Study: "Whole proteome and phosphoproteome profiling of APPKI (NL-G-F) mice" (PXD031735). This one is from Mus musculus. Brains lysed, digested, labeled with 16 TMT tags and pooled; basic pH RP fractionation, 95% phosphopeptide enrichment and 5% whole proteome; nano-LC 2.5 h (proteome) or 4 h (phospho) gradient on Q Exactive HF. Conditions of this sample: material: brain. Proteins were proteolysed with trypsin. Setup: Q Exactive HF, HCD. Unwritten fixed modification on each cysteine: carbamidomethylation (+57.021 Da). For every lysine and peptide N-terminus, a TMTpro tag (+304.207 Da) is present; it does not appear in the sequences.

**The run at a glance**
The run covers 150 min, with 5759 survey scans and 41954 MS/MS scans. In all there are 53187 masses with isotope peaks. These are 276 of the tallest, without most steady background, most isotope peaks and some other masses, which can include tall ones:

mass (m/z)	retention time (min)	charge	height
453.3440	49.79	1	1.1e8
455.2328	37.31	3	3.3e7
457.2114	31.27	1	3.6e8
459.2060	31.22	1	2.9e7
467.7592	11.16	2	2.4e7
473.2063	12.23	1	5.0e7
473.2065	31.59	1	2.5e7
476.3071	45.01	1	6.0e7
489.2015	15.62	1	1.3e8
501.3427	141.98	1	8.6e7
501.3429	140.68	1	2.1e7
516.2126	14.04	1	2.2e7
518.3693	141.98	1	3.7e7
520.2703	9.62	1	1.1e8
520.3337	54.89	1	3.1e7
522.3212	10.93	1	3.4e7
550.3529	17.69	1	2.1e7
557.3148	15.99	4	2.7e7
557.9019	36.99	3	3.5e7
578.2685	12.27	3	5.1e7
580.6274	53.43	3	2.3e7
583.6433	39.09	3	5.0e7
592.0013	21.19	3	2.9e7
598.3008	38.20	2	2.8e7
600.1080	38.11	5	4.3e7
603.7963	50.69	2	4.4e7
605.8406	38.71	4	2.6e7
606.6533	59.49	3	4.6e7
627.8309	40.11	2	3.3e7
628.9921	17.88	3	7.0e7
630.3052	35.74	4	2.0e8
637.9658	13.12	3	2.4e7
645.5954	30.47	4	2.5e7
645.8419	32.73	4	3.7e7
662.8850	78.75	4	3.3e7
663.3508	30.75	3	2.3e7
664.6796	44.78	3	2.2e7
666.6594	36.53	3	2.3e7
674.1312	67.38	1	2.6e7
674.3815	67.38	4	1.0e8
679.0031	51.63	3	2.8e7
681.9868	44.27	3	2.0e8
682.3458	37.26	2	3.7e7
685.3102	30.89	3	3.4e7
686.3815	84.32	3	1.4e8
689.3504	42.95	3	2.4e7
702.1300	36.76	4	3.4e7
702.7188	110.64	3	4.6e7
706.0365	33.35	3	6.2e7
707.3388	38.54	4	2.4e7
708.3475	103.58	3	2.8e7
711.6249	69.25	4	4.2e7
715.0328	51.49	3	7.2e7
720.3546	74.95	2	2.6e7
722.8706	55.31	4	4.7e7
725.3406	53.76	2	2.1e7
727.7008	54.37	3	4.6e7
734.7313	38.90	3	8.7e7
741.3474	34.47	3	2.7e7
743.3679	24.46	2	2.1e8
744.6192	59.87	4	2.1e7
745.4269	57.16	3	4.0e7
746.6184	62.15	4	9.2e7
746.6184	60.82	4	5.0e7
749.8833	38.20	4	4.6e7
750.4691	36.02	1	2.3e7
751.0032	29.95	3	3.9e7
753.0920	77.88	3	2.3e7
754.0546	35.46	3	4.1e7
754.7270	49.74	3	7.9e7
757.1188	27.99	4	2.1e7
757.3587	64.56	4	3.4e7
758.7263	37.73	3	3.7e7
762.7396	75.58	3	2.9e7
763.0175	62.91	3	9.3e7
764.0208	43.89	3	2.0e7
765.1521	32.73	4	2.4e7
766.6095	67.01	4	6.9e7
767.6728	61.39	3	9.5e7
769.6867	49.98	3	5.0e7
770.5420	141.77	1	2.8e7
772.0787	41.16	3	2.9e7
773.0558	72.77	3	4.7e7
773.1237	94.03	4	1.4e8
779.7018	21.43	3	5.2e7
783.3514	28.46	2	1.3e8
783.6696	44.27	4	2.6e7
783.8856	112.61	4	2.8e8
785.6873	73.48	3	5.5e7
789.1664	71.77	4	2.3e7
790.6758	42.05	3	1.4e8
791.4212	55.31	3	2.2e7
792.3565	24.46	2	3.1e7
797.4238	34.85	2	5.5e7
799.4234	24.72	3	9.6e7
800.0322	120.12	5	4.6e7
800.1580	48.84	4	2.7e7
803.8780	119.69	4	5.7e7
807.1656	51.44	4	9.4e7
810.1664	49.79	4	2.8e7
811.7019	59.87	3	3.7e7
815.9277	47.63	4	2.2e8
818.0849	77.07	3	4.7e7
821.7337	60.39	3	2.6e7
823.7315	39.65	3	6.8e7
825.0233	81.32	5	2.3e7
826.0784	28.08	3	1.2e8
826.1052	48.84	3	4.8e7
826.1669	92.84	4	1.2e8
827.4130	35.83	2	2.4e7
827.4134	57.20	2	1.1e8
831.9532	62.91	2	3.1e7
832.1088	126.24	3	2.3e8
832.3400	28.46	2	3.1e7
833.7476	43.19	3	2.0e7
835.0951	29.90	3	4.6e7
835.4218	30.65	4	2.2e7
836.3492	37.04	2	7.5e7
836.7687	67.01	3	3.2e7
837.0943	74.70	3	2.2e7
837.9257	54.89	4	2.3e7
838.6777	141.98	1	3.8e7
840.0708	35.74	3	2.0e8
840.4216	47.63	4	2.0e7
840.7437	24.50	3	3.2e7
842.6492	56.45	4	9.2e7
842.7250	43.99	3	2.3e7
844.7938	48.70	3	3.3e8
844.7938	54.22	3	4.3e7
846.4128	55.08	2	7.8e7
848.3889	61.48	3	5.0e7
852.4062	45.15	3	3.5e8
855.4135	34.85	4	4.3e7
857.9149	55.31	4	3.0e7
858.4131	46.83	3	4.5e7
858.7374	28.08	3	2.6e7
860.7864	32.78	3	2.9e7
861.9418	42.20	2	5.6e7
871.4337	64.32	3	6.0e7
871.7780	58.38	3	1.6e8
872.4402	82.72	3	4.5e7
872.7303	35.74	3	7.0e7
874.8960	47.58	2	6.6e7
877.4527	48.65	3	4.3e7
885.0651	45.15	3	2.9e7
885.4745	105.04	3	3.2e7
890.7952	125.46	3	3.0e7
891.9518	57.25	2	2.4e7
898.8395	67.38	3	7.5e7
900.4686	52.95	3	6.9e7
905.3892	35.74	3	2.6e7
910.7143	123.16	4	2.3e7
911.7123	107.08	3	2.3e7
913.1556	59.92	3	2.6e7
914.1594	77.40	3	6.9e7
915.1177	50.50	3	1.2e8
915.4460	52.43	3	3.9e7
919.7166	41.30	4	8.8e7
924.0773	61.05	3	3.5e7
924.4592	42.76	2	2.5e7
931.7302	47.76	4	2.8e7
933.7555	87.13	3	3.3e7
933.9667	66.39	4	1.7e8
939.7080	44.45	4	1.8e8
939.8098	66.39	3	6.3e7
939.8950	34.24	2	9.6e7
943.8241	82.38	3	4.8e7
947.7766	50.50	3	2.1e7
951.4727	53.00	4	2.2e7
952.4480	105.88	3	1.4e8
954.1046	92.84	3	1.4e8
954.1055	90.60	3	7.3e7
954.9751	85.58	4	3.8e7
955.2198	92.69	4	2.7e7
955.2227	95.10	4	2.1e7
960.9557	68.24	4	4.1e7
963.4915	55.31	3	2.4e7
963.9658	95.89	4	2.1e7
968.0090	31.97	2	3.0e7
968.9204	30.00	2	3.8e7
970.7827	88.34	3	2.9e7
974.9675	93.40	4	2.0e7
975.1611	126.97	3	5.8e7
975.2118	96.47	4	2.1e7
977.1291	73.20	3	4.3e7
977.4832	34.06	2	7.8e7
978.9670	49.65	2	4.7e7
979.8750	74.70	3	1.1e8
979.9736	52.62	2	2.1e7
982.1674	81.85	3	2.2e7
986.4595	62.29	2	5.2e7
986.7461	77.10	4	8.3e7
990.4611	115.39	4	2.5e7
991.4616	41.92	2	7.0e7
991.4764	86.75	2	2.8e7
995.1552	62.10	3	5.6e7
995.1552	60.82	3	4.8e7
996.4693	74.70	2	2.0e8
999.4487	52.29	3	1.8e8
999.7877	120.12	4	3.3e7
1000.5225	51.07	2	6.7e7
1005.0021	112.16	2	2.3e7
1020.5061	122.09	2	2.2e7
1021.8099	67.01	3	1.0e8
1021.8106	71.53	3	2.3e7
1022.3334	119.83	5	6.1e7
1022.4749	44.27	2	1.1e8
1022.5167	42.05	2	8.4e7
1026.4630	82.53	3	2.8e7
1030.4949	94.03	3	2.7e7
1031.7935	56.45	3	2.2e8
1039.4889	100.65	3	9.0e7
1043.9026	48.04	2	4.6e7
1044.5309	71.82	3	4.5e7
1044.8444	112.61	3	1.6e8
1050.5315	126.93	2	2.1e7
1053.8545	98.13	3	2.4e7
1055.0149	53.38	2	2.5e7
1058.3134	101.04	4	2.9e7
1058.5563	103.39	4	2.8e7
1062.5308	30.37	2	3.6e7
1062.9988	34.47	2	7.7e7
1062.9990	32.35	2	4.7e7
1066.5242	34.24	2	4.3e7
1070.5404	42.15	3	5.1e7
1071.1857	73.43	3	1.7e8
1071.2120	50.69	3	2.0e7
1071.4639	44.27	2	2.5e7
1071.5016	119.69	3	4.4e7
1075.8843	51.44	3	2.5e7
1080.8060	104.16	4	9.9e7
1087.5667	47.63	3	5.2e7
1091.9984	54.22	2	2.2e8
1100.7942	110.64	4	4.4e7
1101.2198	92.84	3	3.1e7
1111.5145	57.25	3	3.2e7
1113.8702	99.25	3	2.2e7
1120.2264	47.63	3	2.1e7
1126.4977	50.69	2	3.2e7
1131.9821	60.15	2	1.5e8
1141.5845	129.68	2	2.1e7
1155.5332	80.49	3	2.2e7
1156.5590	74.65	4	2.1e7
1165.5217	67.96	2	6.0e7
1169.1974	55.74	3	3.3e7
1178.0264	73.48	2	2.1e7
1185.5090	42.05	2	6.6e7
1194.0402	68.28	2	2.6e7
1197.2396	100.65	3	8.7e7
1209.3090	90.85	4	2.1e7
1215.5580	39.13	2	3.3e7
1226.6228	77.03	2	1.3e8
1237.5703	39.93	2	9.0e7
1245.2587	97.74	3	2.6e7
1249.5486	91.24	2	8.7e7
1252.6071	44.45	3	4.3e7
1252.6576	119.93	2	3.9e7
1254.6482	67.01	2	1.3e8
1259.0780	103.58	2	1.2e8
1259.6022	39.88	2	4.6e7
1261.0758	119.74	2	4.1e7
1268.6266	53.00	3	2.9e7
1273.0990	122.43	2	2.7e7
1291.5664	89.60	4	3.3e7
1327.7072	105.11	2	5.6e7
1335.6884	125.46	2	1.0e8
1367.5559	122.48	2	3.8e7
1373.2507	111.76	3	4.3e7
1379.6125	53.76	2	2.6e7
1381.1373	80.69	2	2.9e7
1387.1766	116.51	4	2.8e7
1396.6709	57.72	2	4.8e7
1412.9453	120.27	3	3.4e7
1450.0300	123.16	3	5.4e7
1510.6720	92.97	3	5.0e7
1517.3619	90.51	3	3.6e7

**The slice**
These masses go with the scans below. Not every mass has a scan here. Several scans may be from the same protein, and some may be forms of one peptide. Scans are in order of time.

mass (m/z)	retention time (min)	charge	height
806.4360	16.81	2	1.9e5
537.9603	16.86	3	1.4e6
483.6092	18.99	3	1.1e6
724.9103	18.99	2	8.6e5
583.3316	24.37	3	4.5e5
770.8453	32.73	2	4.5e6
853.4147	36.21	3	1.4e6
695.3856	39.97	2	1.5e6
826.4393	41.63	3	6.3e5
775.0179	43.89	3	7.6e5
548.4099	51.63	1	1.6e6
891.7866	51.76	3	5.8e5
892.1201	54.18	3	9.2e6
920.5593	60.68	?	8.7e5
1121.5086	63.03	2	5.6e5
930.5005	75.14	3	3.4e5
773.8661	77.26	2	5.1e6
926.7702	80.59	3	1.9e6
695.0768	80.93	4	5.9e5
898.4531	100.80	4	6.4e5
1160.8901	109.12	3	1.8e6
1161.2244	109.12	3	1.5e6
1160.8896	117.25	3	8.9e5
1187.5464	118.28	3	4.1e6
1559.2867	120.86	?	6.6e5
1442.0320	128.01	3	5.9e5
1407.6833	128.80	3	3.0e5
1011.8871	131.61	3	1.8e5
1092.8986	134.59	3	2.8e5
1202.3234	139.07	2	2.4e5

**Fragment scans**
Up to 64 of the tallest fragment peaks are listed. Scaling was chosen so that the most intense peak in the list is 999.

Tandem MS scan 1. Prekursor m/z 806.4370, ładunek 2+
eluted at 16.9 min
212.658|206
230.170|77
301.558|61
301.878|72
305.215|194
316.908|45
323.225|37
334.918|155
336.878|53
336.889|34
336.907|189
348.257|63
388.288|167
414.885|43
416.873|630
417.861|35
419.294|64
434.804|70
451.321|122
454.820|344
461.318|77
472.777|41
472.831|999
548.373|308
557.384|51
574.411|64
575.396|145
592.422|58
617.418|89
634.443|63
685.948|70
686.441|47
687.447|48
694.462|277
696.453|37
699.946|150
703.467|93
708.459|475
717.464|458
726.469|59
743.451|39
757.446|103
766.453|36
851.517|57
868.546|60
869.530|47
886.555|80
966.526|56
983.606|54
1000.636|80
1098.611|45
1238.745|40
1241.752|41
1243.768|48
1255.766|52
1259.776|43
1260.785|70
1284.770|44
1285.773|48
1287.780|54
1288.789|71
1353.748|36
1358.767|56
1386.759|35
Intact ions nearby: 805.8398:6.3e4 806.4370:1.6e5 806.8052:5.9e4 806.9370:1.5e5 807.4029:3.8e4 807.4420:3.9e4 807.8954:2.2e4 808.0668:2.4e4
Ions assigned: y1 +K 451.321 | y2 +P 548.373 | b1 +R 461.318 | b2 +R 617.418 | b3-H3PO4 686.441 | b5-H3PO4 966.526 | precursor-H3PO4++ 757.446 | intact tag 305.215
Sequence: RRS[+79.9663]LS[+79.9663]PK
P(correct): 0.90
From: Serine/threonine-protein kinase PRP4 homolog (Prp4k, Q61136)

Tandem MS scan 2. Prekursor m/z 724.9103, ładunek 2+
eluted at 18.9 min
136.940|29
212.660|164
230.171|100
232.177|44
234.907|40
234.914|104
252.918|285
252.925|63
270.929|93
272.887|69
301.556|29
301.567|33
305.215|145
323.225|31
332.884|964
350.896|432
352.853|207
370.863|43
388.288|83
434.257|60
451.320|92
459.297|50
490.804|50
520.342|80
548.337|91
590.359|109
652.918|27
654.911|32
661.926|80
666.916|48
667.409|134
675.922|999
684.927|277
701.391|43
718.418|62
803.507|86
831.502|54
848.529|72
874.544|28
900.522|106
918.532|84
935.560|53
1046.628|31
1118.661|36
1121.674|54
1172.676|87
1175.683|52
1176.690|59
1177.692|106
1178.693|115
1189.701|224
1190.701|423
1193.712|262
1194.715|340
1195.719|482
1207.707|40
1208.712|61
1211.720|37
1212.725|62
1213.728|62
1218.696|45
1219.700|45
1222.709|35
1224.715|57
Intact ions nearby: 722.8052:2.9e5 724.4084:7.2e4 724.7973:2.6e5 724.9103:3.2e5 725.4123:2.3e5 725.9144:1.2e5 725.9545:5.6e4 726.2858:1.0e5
Ions assigned: y1 +K 451.320 | b1 +E 434.257 | b2 +R 590.359 | b4 +AG 718.418 | b5 +L 831.502 | y2-H3PO4 520.342 | y6-H3PO4++ 459.297 | b4-NH3 701.391 | b6-H3PO4 900.522 | a5 803.507 | precursor-H3PO4++ 675.922 | intact tag 305.215
Sequence: ERAGLS[+79.9663]K
P(correct): 0.98
From: Mitochondrial import receptor subunit TOM20 homolog (Tomm20, Q9DCC8)

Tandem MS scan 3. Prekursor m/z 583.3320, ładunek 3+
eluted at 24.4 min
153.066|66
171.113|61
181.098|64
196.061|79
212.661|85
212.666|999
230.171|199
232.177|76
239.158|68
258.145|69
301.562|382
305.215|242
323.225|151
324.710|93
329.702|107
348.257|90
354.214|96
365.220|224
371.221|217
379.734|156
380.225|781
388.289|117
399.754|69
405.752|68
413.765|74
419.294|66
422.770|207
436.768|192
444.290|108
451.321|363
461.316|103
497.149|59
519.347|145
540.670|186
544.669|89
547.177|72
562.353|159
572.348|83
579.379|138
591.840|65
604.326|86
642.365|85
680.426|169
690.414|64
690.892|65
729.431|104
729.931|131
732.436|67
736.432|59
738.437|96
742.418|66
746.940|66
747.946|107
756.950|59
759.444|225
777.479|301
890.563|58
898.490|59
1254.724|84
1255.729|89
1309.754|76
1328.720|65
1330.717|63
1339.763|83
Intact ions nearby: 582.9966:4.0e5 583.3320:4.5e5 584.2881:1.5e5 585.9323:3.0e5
Ions assigned: y1 +K 451.321 | y2 +Q 579.379 | y3 +T 680.426 | y4 +P 777.479 | y5 +L 890.563 | b1 +R 461.316 | y2-NH3 562.353 | b2-NH3 572.348 | b3-H3PO4++ 329.702 | b4-H3PO4 759.444 | b4-H3PO4++ 380.225 | b5-H3PO4++ 436.768 | intact tag 305.215
Sequence: RQS[+79.9663]TLPTQK via the M+1 peak
P(correct): 0.75
Close rivals: RQST[+79.9663]LPTQK via the M+1 peak - 0.20
From: Connector enhancer of kinase suppressor of ras 2 (Cnksr2, Q80YA9)

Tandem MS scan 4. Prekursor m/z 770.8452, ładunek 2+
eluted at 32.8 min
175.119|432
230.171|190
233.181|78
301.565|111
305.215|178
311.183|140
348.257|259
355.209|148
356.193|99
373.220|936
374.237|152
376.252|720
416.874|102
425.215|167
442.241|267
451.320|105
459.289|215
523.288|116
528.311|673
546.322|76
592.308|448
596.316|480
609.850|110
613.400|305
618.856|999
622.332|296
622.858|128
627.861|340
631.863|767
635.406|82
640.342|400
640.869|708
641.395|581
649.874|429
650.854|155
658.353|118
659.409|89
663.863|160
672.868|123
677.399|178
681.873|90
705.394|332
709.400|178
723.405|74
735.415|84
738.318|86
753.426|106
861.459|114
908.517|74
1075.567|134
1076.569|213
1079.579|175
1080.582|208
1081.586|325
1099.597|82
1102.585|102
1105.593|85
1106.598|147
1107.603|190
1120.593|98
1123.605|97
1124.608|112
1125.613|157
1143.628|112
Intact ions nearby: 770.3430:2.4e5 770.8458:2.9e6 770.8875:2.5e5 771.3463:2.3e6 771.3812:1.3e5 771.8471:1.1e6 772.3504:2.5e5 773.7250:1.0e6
Ions assigned: y1 +R 175.119 | y3 +PT 373.220 | y6 +PTS[+79.9663] 738.318 | b1 +A 376.252 | b2 +M[+15.9949] 523.288 | y3-H2O 355.209 | y3-NH3 356.193 | y4-H3PO4 442.241 | y6-H3PO4 640.342 | y7-H3PO4 753.426 | b2-CH4SO 459.289 | b3-H3PO4 592.308 | b4-H3PO4 705.394 | a1 348.257 | intact tag 305.215
Sequence: AM[+15.9949]S[+79.9663]IPTS[+79.9663]PTR
P(correct): 0.98
From: Corticotropin-releasing factor receptor 1 (Crhr1, P35347) (or a close relative)

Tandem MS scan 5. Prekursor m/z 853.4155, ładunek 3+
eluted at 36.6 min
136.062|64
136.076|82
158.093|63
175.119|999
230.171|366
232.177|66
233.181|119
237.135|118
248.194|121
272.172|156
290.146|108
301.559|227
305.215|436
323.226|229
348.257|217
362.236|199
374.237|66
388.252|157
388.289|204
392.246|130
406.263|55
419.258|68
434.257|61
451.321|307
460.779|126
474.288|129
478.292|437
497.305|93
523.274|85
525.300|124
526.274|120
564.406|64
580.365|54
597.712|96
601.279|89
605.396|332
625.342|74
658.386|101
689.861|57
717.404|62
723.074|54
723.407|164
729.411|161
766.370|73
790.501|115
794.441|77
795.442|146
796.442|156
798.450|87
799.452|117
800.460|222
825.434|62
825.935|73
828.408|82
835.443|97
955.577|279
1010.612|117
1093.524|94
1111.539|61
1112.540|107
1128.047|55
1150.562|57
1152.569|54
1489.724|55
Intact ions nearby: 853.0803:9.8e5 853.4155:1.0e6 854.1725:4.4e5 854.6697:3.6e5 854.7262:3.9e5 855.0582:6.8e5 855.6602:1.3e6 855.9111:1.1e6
Ions assigned: y1 +K 451.321 | y3 +PG 605.396 | y6 +HGR 955.577 | y6++ 478.292 | y12++ 825.434 | b1 +G 362.236 | b2 +Y 525.300 | a2 497.305 | imm Y 136.076 | intact tag 305.215 | y12++ 13C 825.935
Sequence: GYTS[+79.9663]DSEVYTDHGRPGK via the M+1 peak
P(correct): 0.35
Close rivals: GYT[+79.9663]SDSEVYTDHGRPGK via the M+1 peak - 0.20; GYTSDS[+79.9663]EVYTDHGRPGK via the M+1 peak - 0.20; GYTSDSEVY[+79.9663]TDHGRPGK via the M+1 peak - 0.05
From: Golgi-specific brefeldin A-resistance guanine nucleotide exchange factor 1 (Gbf1, Q6DFZ1), if the peptide is right

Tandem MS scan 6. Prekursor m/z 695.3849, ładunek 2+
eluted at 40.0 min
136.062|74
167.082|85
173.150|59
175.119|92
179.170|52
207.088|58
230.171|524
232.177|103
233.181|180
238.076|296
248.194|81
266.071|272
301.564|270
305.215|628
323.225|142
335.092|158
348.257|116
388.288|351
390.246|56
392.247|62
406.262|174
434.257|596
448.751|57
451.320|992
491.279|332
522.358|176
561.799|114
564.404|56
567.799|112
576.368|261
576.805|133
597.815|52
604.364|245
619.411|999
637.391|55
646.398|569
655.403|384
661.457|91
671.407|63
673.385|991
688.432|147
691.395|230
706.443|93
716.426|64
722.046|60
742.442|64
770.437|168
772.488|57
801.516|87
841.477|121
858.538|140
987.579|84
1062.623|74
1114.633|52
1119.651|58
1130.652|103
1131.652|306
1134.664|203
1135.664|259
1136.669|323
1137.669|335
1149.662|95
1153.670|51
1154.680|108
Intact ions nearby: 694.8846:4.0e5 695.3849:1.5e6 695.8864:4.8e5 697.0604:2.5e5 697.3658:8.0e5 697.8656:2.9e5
Ions assigned: y1 +K 451.320 | y2 +A 522.358 | y3 +P 619.411 | b1 +E 434.257 | b2 +G 491.279 | b3 +L 604.364 | y4-H3PO4 688.432 | y5-H3PO4 801.516 | y6-H3PO4 858.538 | b4-H3PO4 673.385 | b5-H3PO4 770.437 | b6-H3PO4 841.477 | a1 406.262 | a3 576.368 | precursor-H3PO4++ 646.398 | intact tag 305.215
Sequence: EGLS[+79.9663]PAK
P(correct): 0.99
From: Serine/threonine-protein kinase PRP4 homolog (Prp4k, Q61136)

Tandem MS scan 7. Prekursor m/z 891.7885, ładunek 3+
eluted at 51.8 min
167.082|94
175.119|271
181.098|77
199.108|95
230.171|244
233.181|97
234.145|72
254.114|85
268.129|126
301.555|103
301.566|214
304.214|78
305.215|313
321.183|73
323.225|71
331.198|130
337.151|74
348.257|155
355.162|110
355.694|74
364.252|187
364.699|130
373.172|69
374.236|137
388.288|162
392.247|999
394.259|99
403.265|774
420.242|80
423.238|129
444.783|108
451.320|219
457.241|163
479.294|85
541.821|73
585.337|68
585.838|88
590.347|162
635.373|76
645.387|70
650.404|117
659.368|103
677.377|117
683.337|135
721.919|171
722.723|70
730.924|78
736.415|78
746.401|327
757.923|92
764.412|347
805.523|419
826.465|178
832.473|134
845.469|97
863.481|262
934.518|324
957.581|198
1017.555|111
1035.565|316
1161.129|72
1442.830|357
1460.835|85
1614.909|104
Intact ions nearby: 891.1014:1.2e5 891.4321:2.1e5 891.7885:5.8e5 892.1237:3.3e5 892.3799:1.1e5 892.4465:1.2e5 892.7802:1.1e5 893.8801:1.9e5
Ions assigned: y1 +R 175.119 | y2++ +K 304.214 | y4 +PT 805.523 | y4++ 403.265 | b1 +S 392.247 | b3 +PT 590.347 | b4 +S 677.377 | b5 +S 764.412 | b6 +V 863.481 | b7 +A 934.518 | y4-H2O++ 394.259 | y5-H3PO4++ 444.783 | y11-H3PO4 1460.835 | y11-H3PO4++ 730.924 | b4-H2O 659.368 | b5-H2O 746.401 | b6-H2O 845.469 | b8-H3PO4 1017.555 | a1 364.252 | a5 736.415 | internal PT-H2O 181.098 | internal PT 199.108 | internal PTSS 373.172 | intact tag 305.215
Sequence: SPTSSVAT[+79.9663]PSSTIST[+79.9663]PTKR
P(correct): 0.65
Close rivals: SPTSSVATPSSTIS[+79.9663]T[+79.9663]PTKR - 0.10; SPTSSVATPSS[+79.9663]TIST[+79.9663]PTKR - 0.05
From: Connector enhancer of kinase suppressor of ras 2 (Cnksr2, Q80YA9), if the peptide is right

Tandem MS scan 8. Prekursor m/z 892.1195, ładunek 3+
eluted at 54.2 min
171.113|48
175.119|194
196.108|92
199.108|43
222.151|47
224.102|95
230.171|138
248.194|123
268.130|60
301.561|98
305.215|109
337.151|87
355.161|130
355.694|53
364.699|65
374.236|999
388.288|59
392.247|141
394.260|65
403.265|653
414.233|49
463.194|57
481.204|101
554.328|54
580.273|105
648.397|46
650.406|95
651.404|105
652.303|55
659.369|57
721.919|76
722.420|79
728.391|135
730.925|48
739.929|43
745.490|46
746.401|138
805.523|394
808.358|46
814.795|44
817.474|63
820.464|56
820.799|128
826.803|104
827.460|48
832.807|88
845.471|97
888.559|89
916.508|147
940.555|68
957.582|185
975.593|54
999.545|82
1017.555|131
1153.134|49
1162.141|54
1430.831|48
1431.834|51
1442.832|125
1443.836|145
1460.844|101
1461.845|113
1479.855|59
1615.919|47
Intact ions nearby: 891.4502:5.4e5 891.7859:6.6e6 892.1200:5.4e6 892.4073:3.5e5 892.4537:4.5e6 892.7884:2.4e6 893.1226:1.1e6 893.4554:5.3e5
Ions assigned: y1 +R 175.119 | y4 +PTK 805.523 | y4++ 403.265 | y4-H2O++ 394.260 | y5-H3PO4 888.559 | y6-H3PO4 975.593 | y11-H3PO4 1460.844 | y11-H3PO4++ 730.925 | b3-H2O 652.303 | b4-H3PO4 659.369 | b5-H3PO4 746.401 | b6-H3PO4 845.471 | b7-H3PO4 916.508 | b8-H3PO4 1017.555 | intact tag 305.215 | y11-H3PO4 13C 1461.845
Sequence: S[+79.9663]PTSSVATPSSTIST[+79.9663]PTKR via the M+1 peak
P(correct): 0.40
Close rivals: SPTSS[+79.9663]VATPSSTIST[+79.9663]PTKR via the M+1 peak - 0.10; SPTS[+79.9663]SVATPSSTIST[+79.9663]PTKR via the M+1 peak - 0.10; SPT[+79.9663]SSVATPSSTIST[+79.9663]PTKR via the M+1 peak - 0.05
From: Connector enhancer of kinase suppressor of ras 2 (Cnksr2, Q80YA9), if the peptide is right

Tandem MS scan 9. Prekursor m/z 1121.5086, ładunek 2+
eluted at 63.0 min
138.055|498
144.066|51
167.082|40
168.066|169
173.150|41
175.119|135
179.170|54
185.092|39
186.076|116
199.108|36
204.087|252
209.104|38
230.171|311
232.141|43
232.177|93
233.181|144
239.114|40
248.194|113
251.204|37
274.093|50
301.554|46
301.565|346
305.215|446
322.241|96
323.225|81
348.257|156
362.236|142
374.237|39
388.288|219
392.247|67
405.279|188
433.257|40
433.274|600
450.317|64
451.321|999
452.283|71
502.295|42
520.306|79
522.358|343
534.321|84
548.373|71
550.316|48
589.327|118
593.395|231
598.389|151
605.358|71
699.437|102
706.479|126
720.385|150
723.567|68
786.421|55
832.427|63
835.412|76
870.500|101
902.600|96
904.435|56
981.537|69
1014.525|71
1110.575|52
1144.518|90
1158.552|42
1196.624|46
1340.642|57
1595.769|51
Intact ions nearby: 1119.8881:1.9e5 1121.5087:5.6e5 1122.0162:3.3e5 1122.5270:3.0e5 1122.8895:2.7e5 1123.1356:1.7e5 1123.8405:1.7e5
Ions assigned: y1 +K 451.321 | y2 +F 598.389 | y3 +T 699.437 | y5 +GN 870.500 | b1 +Q 433.274 | b2 +S 520.306 | y6-H2O 981.537 | y7-NH3 1110.575 | y8-H3PO4 1196.624 | b2-H2O 502.295 | b3-H3PO4 589.327 | a1 405.279 | intact tag 305.215
Sequence: QSS[+79.9663]FNS[+79.9663]QEGNTFK
P(correct): 0.95
From: Transient receptor potential cation channel subfamily M member 3 (Trpm3, J9SQF3)

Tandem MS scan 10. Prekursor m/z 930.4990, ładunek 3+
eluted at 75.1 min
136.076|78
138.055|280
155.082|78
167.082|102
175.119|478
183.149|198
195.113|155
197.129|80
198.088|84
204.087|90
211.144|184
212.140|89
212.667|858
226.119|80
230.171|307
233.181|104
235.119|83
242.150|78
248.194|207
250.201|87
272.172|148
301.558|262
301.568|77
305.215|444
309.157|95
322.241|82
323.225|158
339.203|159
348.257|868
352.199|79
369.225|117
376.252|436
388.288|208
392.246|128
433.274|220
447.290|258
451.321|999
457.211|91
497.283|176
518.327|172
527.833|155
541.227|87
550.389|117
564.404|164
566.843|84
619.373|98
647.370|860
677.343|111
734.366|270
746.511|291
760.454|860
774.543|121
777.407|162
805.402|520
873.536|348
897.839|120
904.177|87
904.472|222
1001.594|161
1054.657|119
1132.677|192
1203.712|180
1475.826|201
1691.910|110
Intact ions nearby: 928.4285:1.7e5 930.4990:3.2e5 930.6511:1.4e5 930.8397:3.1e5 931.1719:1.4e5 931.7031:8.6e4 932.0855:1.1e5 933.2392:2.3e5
Ions assigned: y1 +R 175.119 | b1 +A 376.252 | b2 +A 447.290 | b3 +A 518.327 | b4 +E 647.370 | b5 +L 760.454 | b6 +L 873.536 | b7 +Q 1001.594 | y8-H3PO4 1132.677 | y8-H3PO4++ 566.843 | y9-H3PO4 1203.712 | y12-H3PO4 1475.826 | a1 348.257 | a4 619.373 | precursor-H3PO4+++ 897.839 | intact tag 305.215
Sequence: AAAELLQSQGSQAGGSQT[+79.9663]LKR
P(correct): 0.55
Close rivals: AAAELLQSQGSQAGGS[+79.9663]QTLKR - 0.45
From: Septin-6 (Septin6, Q9R1T4)

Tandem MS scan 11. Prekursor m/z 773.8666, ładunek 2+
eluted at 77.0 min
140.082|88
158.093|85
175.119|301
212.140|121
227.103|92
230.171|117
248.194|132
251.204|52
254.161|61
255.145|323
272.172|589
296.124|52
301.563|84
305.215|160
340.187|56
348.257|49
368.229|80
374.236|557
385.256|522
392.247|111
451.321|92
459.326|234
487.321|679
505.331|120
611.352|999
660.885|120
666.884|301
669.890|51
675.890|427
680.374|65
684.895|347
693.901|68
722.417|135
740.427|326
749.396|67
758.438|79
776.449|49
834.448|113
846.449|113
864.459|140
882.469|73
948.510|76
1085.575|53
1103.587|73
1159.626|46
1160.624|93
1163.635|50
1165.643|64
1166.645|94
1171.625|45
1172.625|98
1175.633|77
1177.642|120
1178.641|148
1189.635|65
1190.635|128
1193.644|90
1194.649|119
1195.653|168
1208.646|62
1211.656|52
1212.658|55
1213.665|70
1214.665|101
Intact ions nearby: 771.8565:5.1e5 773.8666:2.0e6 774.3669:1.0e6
Ions assigned: y1 +R 175.119 | y2 +P 272.172 | y3 +L 385.256 | y5 +PE 611.352 | y1-NH3 158.093 | y2-H2O 254.161 | y2-NH3 255.145 | y3-NH3 368.229 | y6-H3PO4 680.374 | y8-H3PO4 864.459 | b2-H3PO4 487.321 | internal PEL 340.187 | intact tag 305.215
Sequence: S[+79.9663]LPSS[+79.9663]PELPR
P(correct): 0.60
Close rivals: SLPS[+79.9663]S[+79.9663]PELPR - 0.35
From: Dual specificity testis-specific protein kinase 1 (Tesk1, O70146)

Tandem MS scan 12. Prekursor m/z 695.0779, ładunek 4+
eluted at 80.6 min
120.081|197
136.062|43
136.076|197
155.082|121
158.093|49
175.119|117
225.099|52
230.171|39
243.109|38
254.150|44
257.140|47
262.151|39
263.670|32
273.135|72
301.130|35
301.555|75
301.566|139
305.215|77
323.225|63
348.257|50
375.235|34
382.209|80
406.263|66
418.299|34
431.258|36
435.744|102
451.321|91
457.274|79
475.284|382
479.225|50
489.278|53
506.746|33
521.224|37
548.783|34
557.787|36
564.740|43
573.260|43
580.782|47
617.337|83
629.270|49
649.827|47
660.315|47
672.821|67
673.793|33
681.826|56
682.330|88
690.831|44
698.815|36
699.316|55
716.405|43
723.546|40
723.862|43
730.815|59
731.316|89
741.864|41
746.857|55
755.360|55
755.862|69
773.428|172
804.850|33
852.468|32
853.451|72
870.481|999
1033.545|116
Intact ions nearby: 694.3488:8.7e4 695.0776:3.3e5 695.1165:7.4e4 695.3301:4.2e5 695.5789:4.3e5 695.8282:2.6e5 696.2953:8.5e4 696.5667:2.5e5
Ions assigned: y1 +R 175.119 | y2 +S 262.151 | y3 +L 375.235 | y4 +N 489.278 | y5 +Q 617.337 | y6 +V 716.405 | y7 +G 773.428 | y8 +P 870.481 | y8++ 435.744 | y9 +Y 1033.545 | b1 +T 406.263 | b2 +S[+79.9663] 573.260 | b6++ 521.224 | b7++ +S 564.740 | b9++ +FA 673.793 | b10++ +N 730.815 | y1-NH3 158.093 | y8-H2O 852.468 | y8-NH3 853.451 | b2-H3PO4 475.284 | b8-H2O++ 629.270 | b10-H3PO4++ 681.826 | b11-H3PO4++ 755.360 | internal PG 155.082 | internal SH 225.099 | internal QN 243.109 | internal PGV 254.150 | internal HY-CO 273.135 | internal HY 301.130 | internal PGVQ 382.209 | imm F 120.081 | imm Y 136.076 | intact tag 305.215 | b10-H3PO4++ 13C 682.330 | b10++ 13C 731.316 | b11-H3PO4++ 13C 755.862
Sequence: TS[+79.9663]PM[+15.9949]SHSFANFHYPGVQNLSR
P(correct): 0.98
From: WD repeat-containing protein 47 (Wdr47, Q8CGF6)

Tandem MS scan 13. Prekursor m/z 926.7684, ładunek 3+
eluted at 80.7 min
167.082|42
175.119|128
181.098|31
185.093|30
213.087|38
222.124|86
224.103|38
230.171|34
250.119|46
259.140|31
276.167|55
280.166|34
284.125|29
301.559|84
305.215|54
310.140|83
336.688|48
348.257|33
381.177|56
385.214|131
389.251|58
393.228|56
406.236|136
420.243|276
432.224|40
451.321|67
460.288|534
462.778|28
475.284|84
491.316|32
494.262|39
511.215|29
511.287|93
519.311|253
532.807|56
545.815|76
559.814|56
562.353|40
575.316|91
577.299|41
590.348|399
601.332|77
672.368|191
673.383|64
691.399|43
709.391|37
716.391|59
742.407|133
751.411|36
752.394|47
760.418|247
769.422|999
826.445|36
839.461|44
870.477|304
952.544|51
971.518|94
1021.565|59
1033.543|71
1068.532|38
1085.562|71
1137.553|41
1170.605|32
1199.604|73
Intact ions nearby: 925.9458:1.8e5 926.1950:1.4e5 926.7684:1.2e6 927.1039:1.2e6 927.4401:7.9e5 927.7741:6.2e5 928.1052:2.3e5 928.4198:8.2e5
Ions assigned: y1 +R 175.119 | y8 870.477 | y9 +Y 1033.543 | y10 +H 1170.605 | y10-NH3++ 577.299 | b2-H3PO4 475.284 | intact tag 305.215
Sequence: TS[+79.9663]PM[+15.9949]SHSFANFHYPGVQNLSR via the M+1 peak
P(correct): 0.30
Close rivals: TSPM[+15.9949]SHS[+79.9663]FANFHYPGVQNLSR via the M+1 peak - 0.15; TSPM[+15.9949]S[+79.9663]HSFANFHYPGVQNLSR via the M+1 peak - 0.10; T[+79.9663]SPM[+15.9949]SHSFANFHYPGVQNLSR via the M+1 peak - 0.05
From: WD repeat-containing protein 47 (Wdr47, Q8CGF6), if the peptide is right

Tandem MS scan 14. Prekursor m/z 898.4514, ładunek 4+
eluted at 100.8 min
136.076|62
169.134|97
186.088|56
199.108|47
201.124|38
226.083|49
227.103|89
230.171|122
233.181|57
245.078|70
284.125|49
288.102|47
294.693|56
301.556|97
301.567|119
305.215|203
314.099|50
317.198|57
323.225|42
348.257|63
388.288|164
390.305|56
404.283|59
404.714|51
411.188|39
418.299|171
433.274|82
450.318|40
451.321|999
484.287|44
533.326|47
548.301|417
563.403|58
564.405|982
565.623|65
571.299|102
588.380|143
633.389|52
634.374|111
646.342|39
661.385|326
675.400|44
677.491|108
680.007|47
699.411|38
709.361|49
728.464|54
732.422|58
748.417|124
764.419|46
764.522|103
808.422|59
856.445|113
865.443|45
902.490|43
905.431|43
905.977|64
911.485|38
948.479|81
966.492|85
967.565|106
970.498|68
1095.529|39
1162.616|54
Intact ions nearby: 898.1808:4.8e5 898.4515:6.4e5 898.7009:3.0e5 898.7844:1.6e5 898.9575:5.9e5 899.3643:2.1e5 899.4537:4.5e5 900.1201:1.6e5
Ions assigned: y1 +K 451.321 | y2 +H 588.380 | y2++ 294.693 | b1 +Q 433.274 | b2 +D 548.301 | b3 +I 661.385 | b4 +M[+15.9949] 808.422 | b5 +G 865.443 | b6 +T 966.492 | b8 +PV 1162.616 | y3-NH3 699.411 | b6-CH4SO 902.490 | b6-H2O 948.479 | a3 633.389 | imm Y 136.076 | intact tag 305.215
Sequence: QDIM[+15.9949]GTPVPETTLYHTFQQS[+79.9663]SLQHK
P(correct): 0.20
Close rivals: QDIM[+15.9949]GTPVPETTLYHTFQQSS[+79.9663]LQHK - 0.20; QDIM[+15.9949]GTPVPETTLY[+79.9663]HTFQQSSLQHK - 0.15; QDIM[+15.9949]GTPVPETTLYHT[+79.9663]FQQSSLQHK - 0.10
From: Connector enhancer of kinase suppressor of ras 2 (Cnksr2, Q80YA9), if the peptide is right

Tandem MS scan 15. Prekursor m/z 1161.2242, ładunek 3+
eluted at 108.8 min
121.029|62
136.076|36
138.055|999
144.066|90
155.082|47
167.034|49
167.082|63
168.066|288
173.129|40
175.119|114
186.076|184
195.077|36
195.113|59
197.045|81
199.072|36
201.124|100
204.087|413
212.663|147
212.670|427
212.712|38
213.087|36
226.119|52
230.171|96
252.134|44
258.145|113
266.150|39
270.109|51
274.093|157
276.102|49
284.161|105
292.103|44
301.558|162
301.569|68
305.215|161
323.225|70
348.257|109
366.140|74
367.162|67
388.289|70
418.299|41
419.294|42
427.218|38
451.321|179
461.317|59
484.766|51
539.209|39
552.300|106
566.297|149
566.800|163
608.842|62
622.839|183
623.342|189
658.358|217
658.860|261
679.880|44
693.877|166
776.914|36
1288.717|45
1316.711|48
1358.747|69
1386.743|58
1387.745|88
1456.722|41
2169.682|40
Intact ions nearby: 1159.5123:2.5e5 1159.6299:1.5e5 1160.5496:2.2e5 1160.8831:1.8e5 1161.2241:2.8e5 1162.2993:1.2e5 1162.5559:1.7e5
Ions assigned: b1 +R 461.317 | b6++ 484.766 | b7++ +Y 566.297 | b8++ +L 622.839 | b9++ +A 658.358 | b10 +A 1386.743 | b10++ 693.877 | y2-H3PO4 201.124 | b12-H2O++ 776.914 | a10 1358.747 | imm Y 136.076 | intact tag 305.215 | b7++ 13C 566.800 | b8++ 13C 623.342 | b9++ 13C 658.860 | b10 13C 1387.745
Sequence: RPSHEGYLAAPSLEGPGPDGDGQM[+15.9949]QLVTS[+79.9663]L via the M+2 peak
P(correct): 0.40
Close rivals: RPSHEGYLAAPS[+79.9663]LEGPGPDGDGQM[+15.9949]QLVTSL via the M+2 peak - 0.15; RPSHEGYLAAPSLEGPGPDGDGQM[+15.9949]QLVT[+79.9663]SL via the M+2 peak - 0.05
From: Adhesion G protein-coupled receptor L1 (Adgrl1, Q80TR1), if the peptide is right

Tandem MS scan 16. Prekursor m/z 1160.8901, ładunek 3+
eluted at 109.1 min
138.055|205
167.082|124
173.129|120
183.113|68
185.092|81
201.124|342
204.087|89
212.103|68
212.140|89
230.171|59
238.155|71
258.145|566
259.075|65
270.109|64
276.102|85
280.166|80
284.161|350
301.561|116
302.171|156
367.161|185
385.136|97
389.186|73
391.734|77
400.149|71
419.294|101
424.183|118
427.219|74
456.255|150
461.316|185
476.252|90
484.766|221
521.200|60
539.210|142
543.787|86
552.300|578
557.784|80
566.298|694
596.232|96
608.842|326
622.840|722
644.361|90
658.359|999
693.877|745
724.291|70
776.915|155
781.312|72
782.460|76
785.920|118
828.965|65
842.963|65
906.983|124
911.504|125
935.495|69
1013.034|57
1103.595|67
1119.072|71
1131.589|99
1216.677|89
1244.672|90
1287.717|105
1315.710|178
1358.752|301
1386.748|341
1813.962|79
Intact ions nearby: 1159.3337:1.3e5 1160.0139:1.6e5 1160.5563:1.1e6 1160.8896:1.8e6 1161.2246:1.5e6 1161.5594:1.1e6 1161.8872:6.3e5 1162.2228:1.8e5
Ions assigned: y3 +TS[+79.9663]L 400.149 | b1 +R 461.316 | b4 +PSH 782.460 | b4++ 391.734 | b5 +E 911.504 | b5++ 456.255 | b6++ +G 484.766 | b7 +Y 1131.589 | b7++ 566.298 | b8 +L 1244.672 | b8++ 622.840 | b9 +A 1315.710 | b9++ 658.359 | b10 +A 1386.748 | b10++ 693.877 | b12++ +PS 785.920 | b14++ +LE 906.983 | b15++ +G 935.495 | y2-H3PO4 201.124 | y3-H3PO4 302.171 | b6-NH3++ 476.252 | b7-NH3++ 557.784 | b12-H2O++ 776.915 | a7 1103.595 | a8 1216.677 | a9 1287.717 | a10 1358.752 | internal PS-H2O 167.082 | internal PS 185.092 | internal GPG 212.103 | internal GPD 270.109 | internal QM[+15.9949] 276.102 | internal PGPD 367.161 | internal PDGD 385.136 | internal M[+15.9949]QL 389.186 | internal PGPDG 424.183 | internal PSLE 427.219 | internal PGPDGD 539.210
Sequence: RPSHEGYLAAPSLEGPGPDGDGQM[+15.9949]QLVTS[+79.9663]L via the M+1 peak
P(correct): 0.85
From: Adhesion G protein-coupled receptor L1 (Adgrl1, Q80TR1)

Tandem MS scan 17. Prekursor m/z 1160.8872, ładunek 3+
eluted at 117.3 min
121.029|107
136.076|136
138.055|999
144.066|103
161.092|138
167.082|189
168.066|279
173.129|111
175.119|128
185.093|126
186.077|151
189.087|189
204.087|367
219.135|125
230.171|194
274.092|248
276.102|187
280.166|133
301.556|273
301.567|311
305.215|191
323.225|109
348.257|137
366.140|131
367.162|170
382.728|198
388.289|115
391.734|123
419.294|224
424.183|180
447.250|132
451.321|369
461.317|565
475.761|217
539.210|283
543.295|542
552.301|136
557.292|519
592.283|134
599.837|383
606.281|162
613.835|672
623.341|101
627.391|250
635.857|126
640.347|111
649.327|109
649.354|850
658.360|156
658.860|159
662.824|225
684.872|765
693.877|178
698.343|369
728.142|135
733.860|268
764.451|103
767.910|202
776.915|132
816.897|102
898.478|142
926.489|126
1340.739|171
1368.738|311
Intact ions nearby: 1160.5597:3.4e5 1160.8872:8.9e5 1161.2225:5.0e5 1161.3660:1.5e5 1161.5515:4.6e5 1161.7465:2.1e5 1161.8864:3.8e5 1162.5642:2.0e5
Ions assigned: y2 +SL 219.135 | b1 +R 461.317 | b7++ 606.281 | b8++ +L 662.824 | b9++ +A 698.343 | b10++ +A 733.860 | b3-H3PO4 627.391 | b4-H3PO4 764.451 | b4-H3PO4++ 382.728 | b5-H3PO4++ 447.250 | b6-H3PO4++ 475.761 | b7-H3PO4++ 557.292 | b8-H3PO4++ 613.835 | b9-H3PO4++ 649.354 | b10-H3PO4 1368.738 | b10-H3PO4++ 684.872 | b12-H3PO4++ 776.915 | b12-H2O++ 816.897 | b15-H3PO4++ 926.489 | internal TS-CO 161.092 | internal PS-H2O 167.082 | internal PS 185.093 | internal TS 189.087 | internal QM[+15.9949] 276.102 | internal PGPD 367.162 | internal PGPDG 424.183 | internal PGPDGD 539.210 | imm Y 136.076 | intact tag 305.215
Sequence: RPS[+79.9663]HEGYLAAPSLEGPGPDGDGQM[+15.9949]QLVTSL via the M+1 peak
P(correct): 0.90
From: Adhesion G protein-coupled receptor L1 (Adgrl1, Q80TR1)

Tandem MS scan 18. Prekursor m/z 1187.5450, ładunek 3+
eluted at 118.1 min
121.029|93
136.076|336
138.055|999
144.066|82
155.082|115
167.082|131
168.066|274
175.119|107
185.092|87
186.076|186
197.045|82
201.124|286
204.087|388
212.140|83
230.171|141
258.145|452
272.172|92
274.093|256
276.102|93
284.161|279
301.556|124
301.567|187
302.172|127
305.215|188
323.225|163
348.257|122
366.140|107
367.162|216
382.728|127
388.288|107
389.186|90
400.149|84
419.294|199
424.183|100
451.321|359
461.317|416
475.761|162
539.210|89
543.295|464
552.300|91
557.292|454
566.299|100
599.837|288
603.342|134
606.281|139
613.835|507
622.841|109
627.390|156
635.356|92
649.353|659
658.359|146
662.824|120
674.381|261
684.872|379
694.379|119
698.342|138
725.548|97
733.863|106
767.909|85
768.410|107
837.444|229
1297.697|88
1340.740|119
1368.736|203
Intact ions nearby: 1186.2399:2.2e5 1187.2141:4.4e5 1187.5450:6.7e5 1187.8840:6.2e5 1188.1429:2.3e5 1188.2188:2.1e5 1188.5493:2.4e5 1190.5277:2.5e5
Ions assigned: y3 +TS[+79.9663]L 400.149 | b1 +R 461.317 | b7++ 606.281 | b8++ +L 662.824 | b9++ +A 698.342 | b10++ +A 733.863 | y2-H3PO4 201.124 | y3-H3PO4 302.172 | b3-H3PO4 627.390 | b4-H3PO4++ 382.728 | b6-H3PO4++ 475.761 | b7-H3PO4++ 557.292 | b8-H3PO4++ 613.835 | b9-H3PO4 1297.697 | b9-H3PO4++ 649.353 | b10-H3PO4 1368.736 | b10-H3PO4++ 684.872 | internal PGPD 367.162 | internal M[+15.9949]QL 389.186 | internal PGPDG 424.183 | internal PGPDGD 539.210 | imm Y 136.076 | intact tag 305.215
Sequence: RPS[+79.9663]HEGYLAAPSLEGPGPDGDGQM[+15.9949]QLVTS[+79.9663]L via the M+1 peak
P(correct): 0.80
Close rivals: RPS[+79.9663]HEGYLAAPSLEGPGPDGDGQM[+15.9949]QLVT[+79.9663]SL via the M+1 peak - 0.05
From: Adhesion G protein-coupled receptor L1 (Adgrl1, Q80TR1)

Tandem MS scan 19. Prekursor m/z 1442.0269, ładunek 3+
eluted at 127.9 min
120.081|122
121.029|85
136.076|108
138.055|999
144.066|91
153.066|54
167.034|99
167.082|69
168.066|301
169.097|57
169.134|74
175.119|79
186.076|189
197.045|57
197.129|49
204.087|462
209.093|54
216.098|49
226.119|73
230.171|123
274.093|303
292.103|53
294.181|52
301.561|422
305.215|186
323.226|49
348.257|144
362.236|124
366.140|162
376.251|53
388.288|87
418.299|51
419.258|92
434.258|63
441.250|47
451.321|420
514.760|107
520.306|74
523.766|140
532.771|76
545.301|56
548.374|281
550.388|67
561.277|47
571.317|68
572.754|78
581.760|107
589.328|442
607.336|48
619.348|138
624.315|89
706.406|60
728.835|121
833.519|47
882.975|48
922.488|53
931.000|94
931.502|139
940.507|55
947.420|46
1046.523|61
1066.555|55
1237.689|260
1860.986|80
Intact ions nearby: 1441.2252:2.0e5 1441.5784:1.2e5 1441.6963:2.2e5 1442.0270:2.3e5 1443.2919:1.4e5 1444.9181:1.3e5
Ions assigned: y1 +K 451.321 | y2 +P 548.374 | y4 +RE 833.519 | y8 1237.689 | y8++ 619.348 | b1 +G 362.236 | b2 +G 419.258 | b3 +T 520.306 | b6 +S[+79.9663]PY 947.420 | y14-H3PO4 1860.986 | y14-H3PO4++ 931.000 | y17-H3PO4++ 1066.555 | b4-H3PO4 589.328 | internal PPV 294.181 | internal PPVF 441.250 | internal PGSYR 561.277 | imm F 120.081 | imm Y 136.076 | intact tag 305.215 | y14-H3PO4++ 13C 931.502
Sequence: GGTS[+79.9663]PYNTLIAESVGFNPSSPPVFNS[+79.9663]PGSYREPK via the M+2 peak
P(correct): 0.70
Close rivals: GGTSPY[+79.9663]NTLIAESVGFNPSSPPVFNS[+79.9663]PGSYREPK via the M+2 peak - 0.10
From: Adhesion G protein-coupled receptor L1 (Adgrl1, Q80TR1), if the peptide is right

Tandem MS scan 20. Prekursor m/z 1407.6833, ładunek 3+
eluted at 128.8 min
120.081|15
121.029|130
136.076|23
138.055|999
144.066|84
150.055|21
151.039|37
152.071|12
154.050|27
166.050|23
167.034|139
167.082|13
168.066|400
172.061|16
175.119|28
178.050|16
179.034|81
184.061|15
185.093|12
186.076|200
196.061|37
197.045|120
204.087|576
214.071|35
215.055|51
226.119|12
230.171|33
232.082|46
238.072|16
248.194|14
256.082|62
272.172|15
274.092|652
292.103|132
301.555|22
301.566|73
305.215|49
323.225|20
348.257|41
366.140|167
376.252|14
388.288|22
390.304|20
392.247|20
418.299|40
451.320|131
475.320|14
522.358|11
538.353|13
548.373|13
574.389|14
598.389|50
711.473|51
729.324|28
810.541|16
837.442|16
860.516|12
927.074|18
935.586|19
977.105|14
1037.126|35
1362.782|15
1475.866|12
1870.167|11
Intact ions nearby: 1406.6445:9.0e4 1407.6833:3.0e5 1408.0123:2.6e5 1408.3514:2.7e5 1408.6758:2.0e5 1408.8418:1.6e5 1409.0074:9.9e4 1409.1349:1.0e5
Ions assigned: y1 +K 451.320 | y2 +F 598.389 | y3 +L 711.473 | y4 +V 810.541 | b1 +L 418.299 | b2 +G 475.320 | b3 +V 574.389 | b6 +TNA 860.516 | a1 390.304 | oxonium HexNAc fragment 138.055 | oxonium HexNAc fragment 144.066 | oxonium HexNAc-2H2O 168.066 | oxonium HexNAc-H2O 186.076 | oxonium HexNAc 204.087 | oxonium NeuAc-H2O 274.092 | oxonium NeuAc 292.103 | oxonium HexHexNAc 366.140 | Y0++ 935.586 | Y1++ 1037.126 | Y0 1870.167 | imm F 120.081 | intact tag 305.215
Sequence: LGVTNASLVLFK, glycosylated (about 2351 Da of glycan, composition uncertain)
P(correct): 0.90
From: Limbic system-associated membrane protein (Lsamp, F6SB80)

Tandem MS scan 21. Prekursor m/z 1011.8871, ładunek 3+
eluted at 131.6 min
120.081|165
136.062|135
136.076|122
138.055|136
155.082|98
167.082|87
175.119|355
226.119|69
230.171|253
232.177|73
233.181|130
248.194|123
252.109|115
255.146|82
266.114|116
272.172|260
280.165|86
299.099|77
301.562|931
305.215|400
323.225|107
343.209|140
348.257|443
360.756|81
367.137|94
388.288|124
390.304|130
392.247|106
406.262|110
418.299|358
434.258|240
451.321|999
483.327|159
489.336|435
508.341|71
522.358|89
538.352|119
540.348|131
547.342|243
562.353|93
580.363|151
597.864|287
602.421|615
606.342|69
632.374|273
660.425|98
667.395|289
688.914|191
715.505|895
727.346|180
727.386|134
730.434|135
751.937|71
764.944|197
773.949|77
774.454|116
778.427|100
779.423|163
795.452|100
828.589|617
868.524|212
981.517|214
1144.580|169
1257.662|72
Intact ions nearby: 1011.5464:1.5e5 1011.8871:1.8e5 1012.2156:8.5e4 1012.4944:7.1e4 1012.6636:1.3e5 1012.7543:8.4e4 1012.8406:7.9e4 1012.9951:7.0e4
Ions assigned: y1 +K 451.321 | y2 +E 580.363 | y3 +S 667.395 | y4 +Q 795.452 | y6 +GE 981.517 | y7 +Y 1144.580 | y8 +I 1257.662 | b1 +L 418.299 | b2 +A 489.336 | b3 +L 602.421 | b4 +L 715.505 | b5 +I 828.589 | b6++ +H 483.327 | b7++ +N 540.348 | b8++ +D 597.864 | y2-H2O 562.353 | y4-NH3 778.427 | b9-H3PO4++ 632.374 | b10-H3PO4++ 688.914 | b11-H2O++ 779.423 | a1 390.304 | internal HN 252.109 | internal HND 367.137 | imm Y 136.076 | intact tag 305.215
Sequence: LALLIHNDS[+79.9663]LTSLIYGEQSEK via the M+1 peak
P(correct): 0.98
From: Osmosensitive cation channel TMEM63C (Tmem63c, Q8CBX0)

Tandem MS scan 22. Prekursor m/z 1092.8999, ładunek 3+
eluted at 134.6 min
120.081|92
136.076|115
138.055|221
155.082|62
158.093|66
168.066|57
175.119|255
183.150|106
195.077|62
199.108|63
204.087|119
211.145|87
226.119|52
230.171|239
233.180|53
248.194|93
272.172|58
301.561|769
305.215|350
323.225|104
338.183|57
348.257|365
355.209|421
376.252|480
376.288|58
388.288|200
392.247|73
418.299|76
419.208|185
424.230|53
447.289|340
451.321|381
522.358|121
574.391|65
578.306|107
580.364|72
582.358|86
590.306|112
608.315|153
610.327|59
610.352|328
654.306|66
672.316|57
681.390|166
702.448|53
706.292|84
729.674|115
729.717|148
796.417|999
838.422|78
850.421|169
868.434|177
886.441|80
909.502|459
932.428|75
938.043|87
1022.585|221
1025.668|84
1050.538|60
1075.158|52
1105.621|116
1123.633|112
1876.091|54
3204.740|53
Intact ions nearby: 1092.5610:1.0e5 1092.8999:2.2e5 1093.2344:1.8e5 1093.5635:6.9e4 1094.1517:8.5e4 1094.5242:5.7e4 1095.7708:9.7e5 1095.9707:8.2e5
Ions assigned: y1 +R 175.119 | y3 +PM[+15.9949] 419.208 | b1 +A 376.252 | b2 +A 447.289 | b3 +Y 610.352 | b4 +A 681.390 | b5 +D 796.417 | b6 +L 909.502 | b7 +L 1022.585 | b8 +T 1123.633 | y1-NH3 158.093 | y3-CH4SO 355.209 | y6-H3PO4 672.316 | y6-CH4SO 706.292 | y8-H3PO4 932.428 | b8-H2O 1105.621 | a1 348.257 | a3 582.358 | internal PL-CO 183.150 | internal TP 199.108 | internal PL 211.145 | imm Y 136.076 | intact tag 305.215
Sequence: AAYADLLTPLISKLS[+79.9663]PYPSS[+79.9663]PM[+15.9949]R via the M+1 peak
P(correct): 0.60
Close rivals: AAYADLLTPLISKLS[+79.9663]PYPS[+79.9663]SPM[+15.9949]R via the M+1 peak - 0.15; AAYADLLTPLIS[+79.9663]KLSPYPSS[+79.9663]PM[+15.9949]R via the M+1 peak - 0.10
From: WD repeat-containing protein 47 (Wdr47, Q8CGF6)

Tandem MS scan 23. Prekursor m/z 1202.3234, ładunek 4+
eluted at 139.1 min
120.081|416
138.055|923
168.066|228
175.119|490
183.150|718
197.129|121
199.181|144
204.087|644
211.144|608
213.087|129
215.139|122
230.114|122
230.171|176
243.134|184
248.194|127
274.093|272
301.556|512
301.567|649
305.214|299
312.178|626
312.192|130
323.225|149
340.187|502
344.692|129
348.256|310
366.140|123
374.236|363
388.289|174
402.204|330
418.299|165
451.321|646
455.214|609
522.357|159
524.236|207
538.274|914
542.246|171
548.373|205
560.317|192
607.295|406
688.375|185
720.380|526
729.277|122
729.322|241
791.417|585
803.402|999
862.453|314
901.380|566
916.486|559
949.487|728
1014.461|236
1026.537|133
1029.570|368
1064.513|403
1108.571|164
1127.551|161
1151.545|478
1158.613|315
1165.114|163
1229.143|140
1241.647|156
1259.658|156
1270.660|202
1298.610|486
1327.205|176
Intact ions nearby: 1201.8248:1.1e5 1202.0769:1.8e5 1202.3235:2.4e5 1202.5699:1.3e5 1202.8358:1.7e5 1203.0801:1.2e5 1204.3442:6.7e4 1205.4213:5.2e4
Ions assigned: y1 +R 175.119 | y2 +H 312.178 | y4 +PE 538.274 | y9++ 524.236 | b4 901.380 | b5 +L 1014.461 | b6 +I 1127.551 | y5-H3PO4 607.295 | y6-H3PO4 720.380 | y7-H3PO4 791.417 | y8-H3PO4 862.453 | y9-H3PO4 949.487 | y10-H3PO4 1064.513 | y11-H3PO4 1151.545 | y12-H3PO4 1298.610 | b2-H3PO4 560.317 | b3-H3PO4 688.375 | b4-H3PO4 803.402 | b5-H3PO4 916.486 | b6-H3PO4 1029.570 | b7-H3PO4 1158.613 | b8-H3PO4 1259.658 | b16-H3PO4++ 1026.537 | internal PL-CO 183.150 | internal LT-H2O 197.129 | internal PL 211.144 | internal LT 215.139 | internal QT 230.114 | internal IE 243.134 | internal TPL 312.192 | internal PLE 340.187 | internal PLED 455.214 | internal PLEDS 542.246 | imm F 120.081 | intact tag 305.214
Sequence: S[+79.9663]WQDLIETPLTSSGLHYLQTLPLEDSVFSDSAAIS[+79.9663]PEHR via the M+2 peak
P(correct): 0.60
Close rivals: S[+79.9663]WQDLIETPLTSSGLHYLQ[+0.9840]TLPLEDSVFSDSAAIS[+79.9663]PEHR via the M+1 peak - 0.40
From: Connector enhancer of kinase suppressor of ras 2 (Cnksr2, Q80YA9)

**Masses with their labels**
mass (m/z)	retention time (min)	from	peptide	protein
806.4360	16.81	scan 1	RRS[+79.9663]LS[+79.9663]PK	Prp4k
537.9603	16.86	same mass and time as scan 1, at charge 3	RRS[+79.9663]LS[+79.9663]PK	Prp4k
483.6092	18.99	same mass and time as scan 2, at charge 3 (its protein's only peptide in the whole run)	ERAGLS[+79.9663]K	Tomm20 (rests on one peptide)
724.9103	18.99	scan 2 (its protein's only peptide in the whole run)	ERAGLS[+79.9663]K	Tomm20 (rests on one peptide)
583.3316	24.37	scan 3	RQS[+79.9663]TLPTQK via the M+1 peak (site uncertain)	Cnksr2
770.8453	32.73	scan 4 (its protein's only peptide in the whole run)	AM[+15.9949]S[+79.9663]IPTS[+79.9663]PTR	Crhr1 (or a close relative) (rests on one peptide)
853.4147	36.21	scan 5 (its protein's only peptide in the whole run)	GYTS[+79.9663]DSEVYTDHGRPGK via the M+1 peak (only a guess)	Gbf1, if the peptide is right (rests on one peptide)
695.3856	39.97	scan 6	EGLS[+79.9663]PAK	Prp4k
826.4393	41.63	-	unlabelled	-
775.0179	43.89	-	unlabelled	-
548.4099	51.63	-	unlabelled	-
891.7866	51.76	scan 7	SPTSSVAT[+79.9663]PSSTIST[+79.9663]PTKR (uncertain)	Cnksr2, if the peptide is right
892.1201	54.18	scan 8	S[+79.9663]PTSSVATPSSTIST[+79.9663]PTKR via the M+1 peak (only a guess)	Cnksr2, if the peptide is right
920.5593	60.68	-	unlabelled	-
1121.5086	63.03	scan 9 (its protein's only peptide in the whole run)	QSS[+79.9663]FNS[+79.9663]QEGNTFK	Trpm3 (rests on one peptide)
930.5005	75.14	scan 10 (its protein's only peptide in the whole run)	AAAELLQSQGSQAGGSQT[+79.9663]LKR (site uncertain)	Septin6 (rests on one peptide)
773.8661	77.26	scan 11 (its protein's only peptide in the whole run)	S[+79.9663]LPSS[+79.9663]PELPR (site uncertain)	Tesk1 (rests on one peptide)
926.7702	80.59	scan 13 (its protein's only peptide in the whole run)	TS[+79.9663]PM[+15.9949]SHSFANFHYPGVQNLSR via the M+1 peak (only a guess)	Wdr47, if the peptide is right (rests on one peptide)
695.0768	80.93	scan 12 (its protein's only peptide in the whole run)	TS[+79.9663]PM[+15.9949]SHSFANFHYPGVQNLSR	Wdr47 (rests on one peptide)
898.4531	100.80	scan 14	QDIM[+15.9949]GTPVPETTLYHTFQQS[+79.9663]SLQHK (only a guess)	Cnksr2, if the peptide is right
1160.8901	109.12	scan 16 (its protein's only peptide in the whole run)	RPSHEGYLAAPSLEGPGPDGDGQM[+15.9949]QLVTS[+79.9663]L via the M+1 peak	Adgrl1 (rests on one peptide)
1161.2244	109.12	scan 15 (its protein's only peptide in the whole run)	RPSHEGYLAAPSLEGPGPDGDGQM[+15.9949]QLVTS[+79.9663]L via the M+2 peak (only a guess)	Adgrl1, if the peptide is right (rests on one peptide)
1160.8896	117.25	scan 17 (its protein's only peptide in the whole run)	RPS[+79.9663]HEGYLAAPSLEGPGPDGDGQM[+15.9949]QLVTSL via the M+1 peak	Adgrl1 (rests on one peptide)
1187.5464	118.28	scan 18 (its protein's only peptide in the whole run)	RPS[+79.9663]HEGYLAAPSLEGPGPDGDGQM[+15.9949]QLVTS[+79.9663]L via the M+1 peak (site uncertain)	Adgrl1 (rests on one peptide)
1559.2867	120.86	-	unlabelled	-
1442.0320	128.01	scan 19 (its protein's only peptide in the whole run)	GGTS[+79.9663]PYNTLIAESVGFNPSSPPVFNS[+79.9663]PGSYREPK via the M+2 peak (uncertain)	Adgrl1, if the peptide is right (rests on one peptide)
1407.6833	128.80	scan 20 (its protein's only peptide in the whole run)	LGVTNASLVLFK plus an N-glycan near 2351 Da; its composition is open	Lsamp (rests on one peptide)
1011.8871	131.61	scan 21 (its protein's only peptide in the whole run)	LALLIHNDS[+79.9663]LTSLIYGEQSEK via the M+1 peak	Tmem63c (rests on one peptide)
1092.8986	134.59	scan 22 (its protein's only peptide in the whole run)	AAYADLLTPLISKLS[+79.9663]PYPSS[+79.9663]PM[+15.9949]R via the M+1 peak (site uncertain)	Wdr47 (rests on one peptide)
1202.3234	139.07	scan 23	S[+79.9663]WQDLIETPLTSSGLHYLQTLPLEDSVFSDSAAIS[+79.9663]PEHR via the M+2 peak (uncertain)	Cnksr2

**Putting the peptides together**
- Scans 1 and 6: 2 peptides of Serine/threonine-protein kinase PRP4 homolog (Prp4k, Q61136). These scans cover residues 91-97 and 352-358 of its 1007 residues.
- Scans 3 and 23: 2 peptides of Connector enhancer of kinase suppressor of ras 2 (Cnksr2, Q80YA9). These scans cover residues 767-814 of its 1032 residues. Scans 7, 8 and 14 may belong here too.
- Scans 12 and 22: 2 peptides of WD repeat-containing protein 47 (Wdr47, Q8CGF6). These scans cover residues 278-300 and 338-358 of its 920 residues. Scan 13 may belong here too.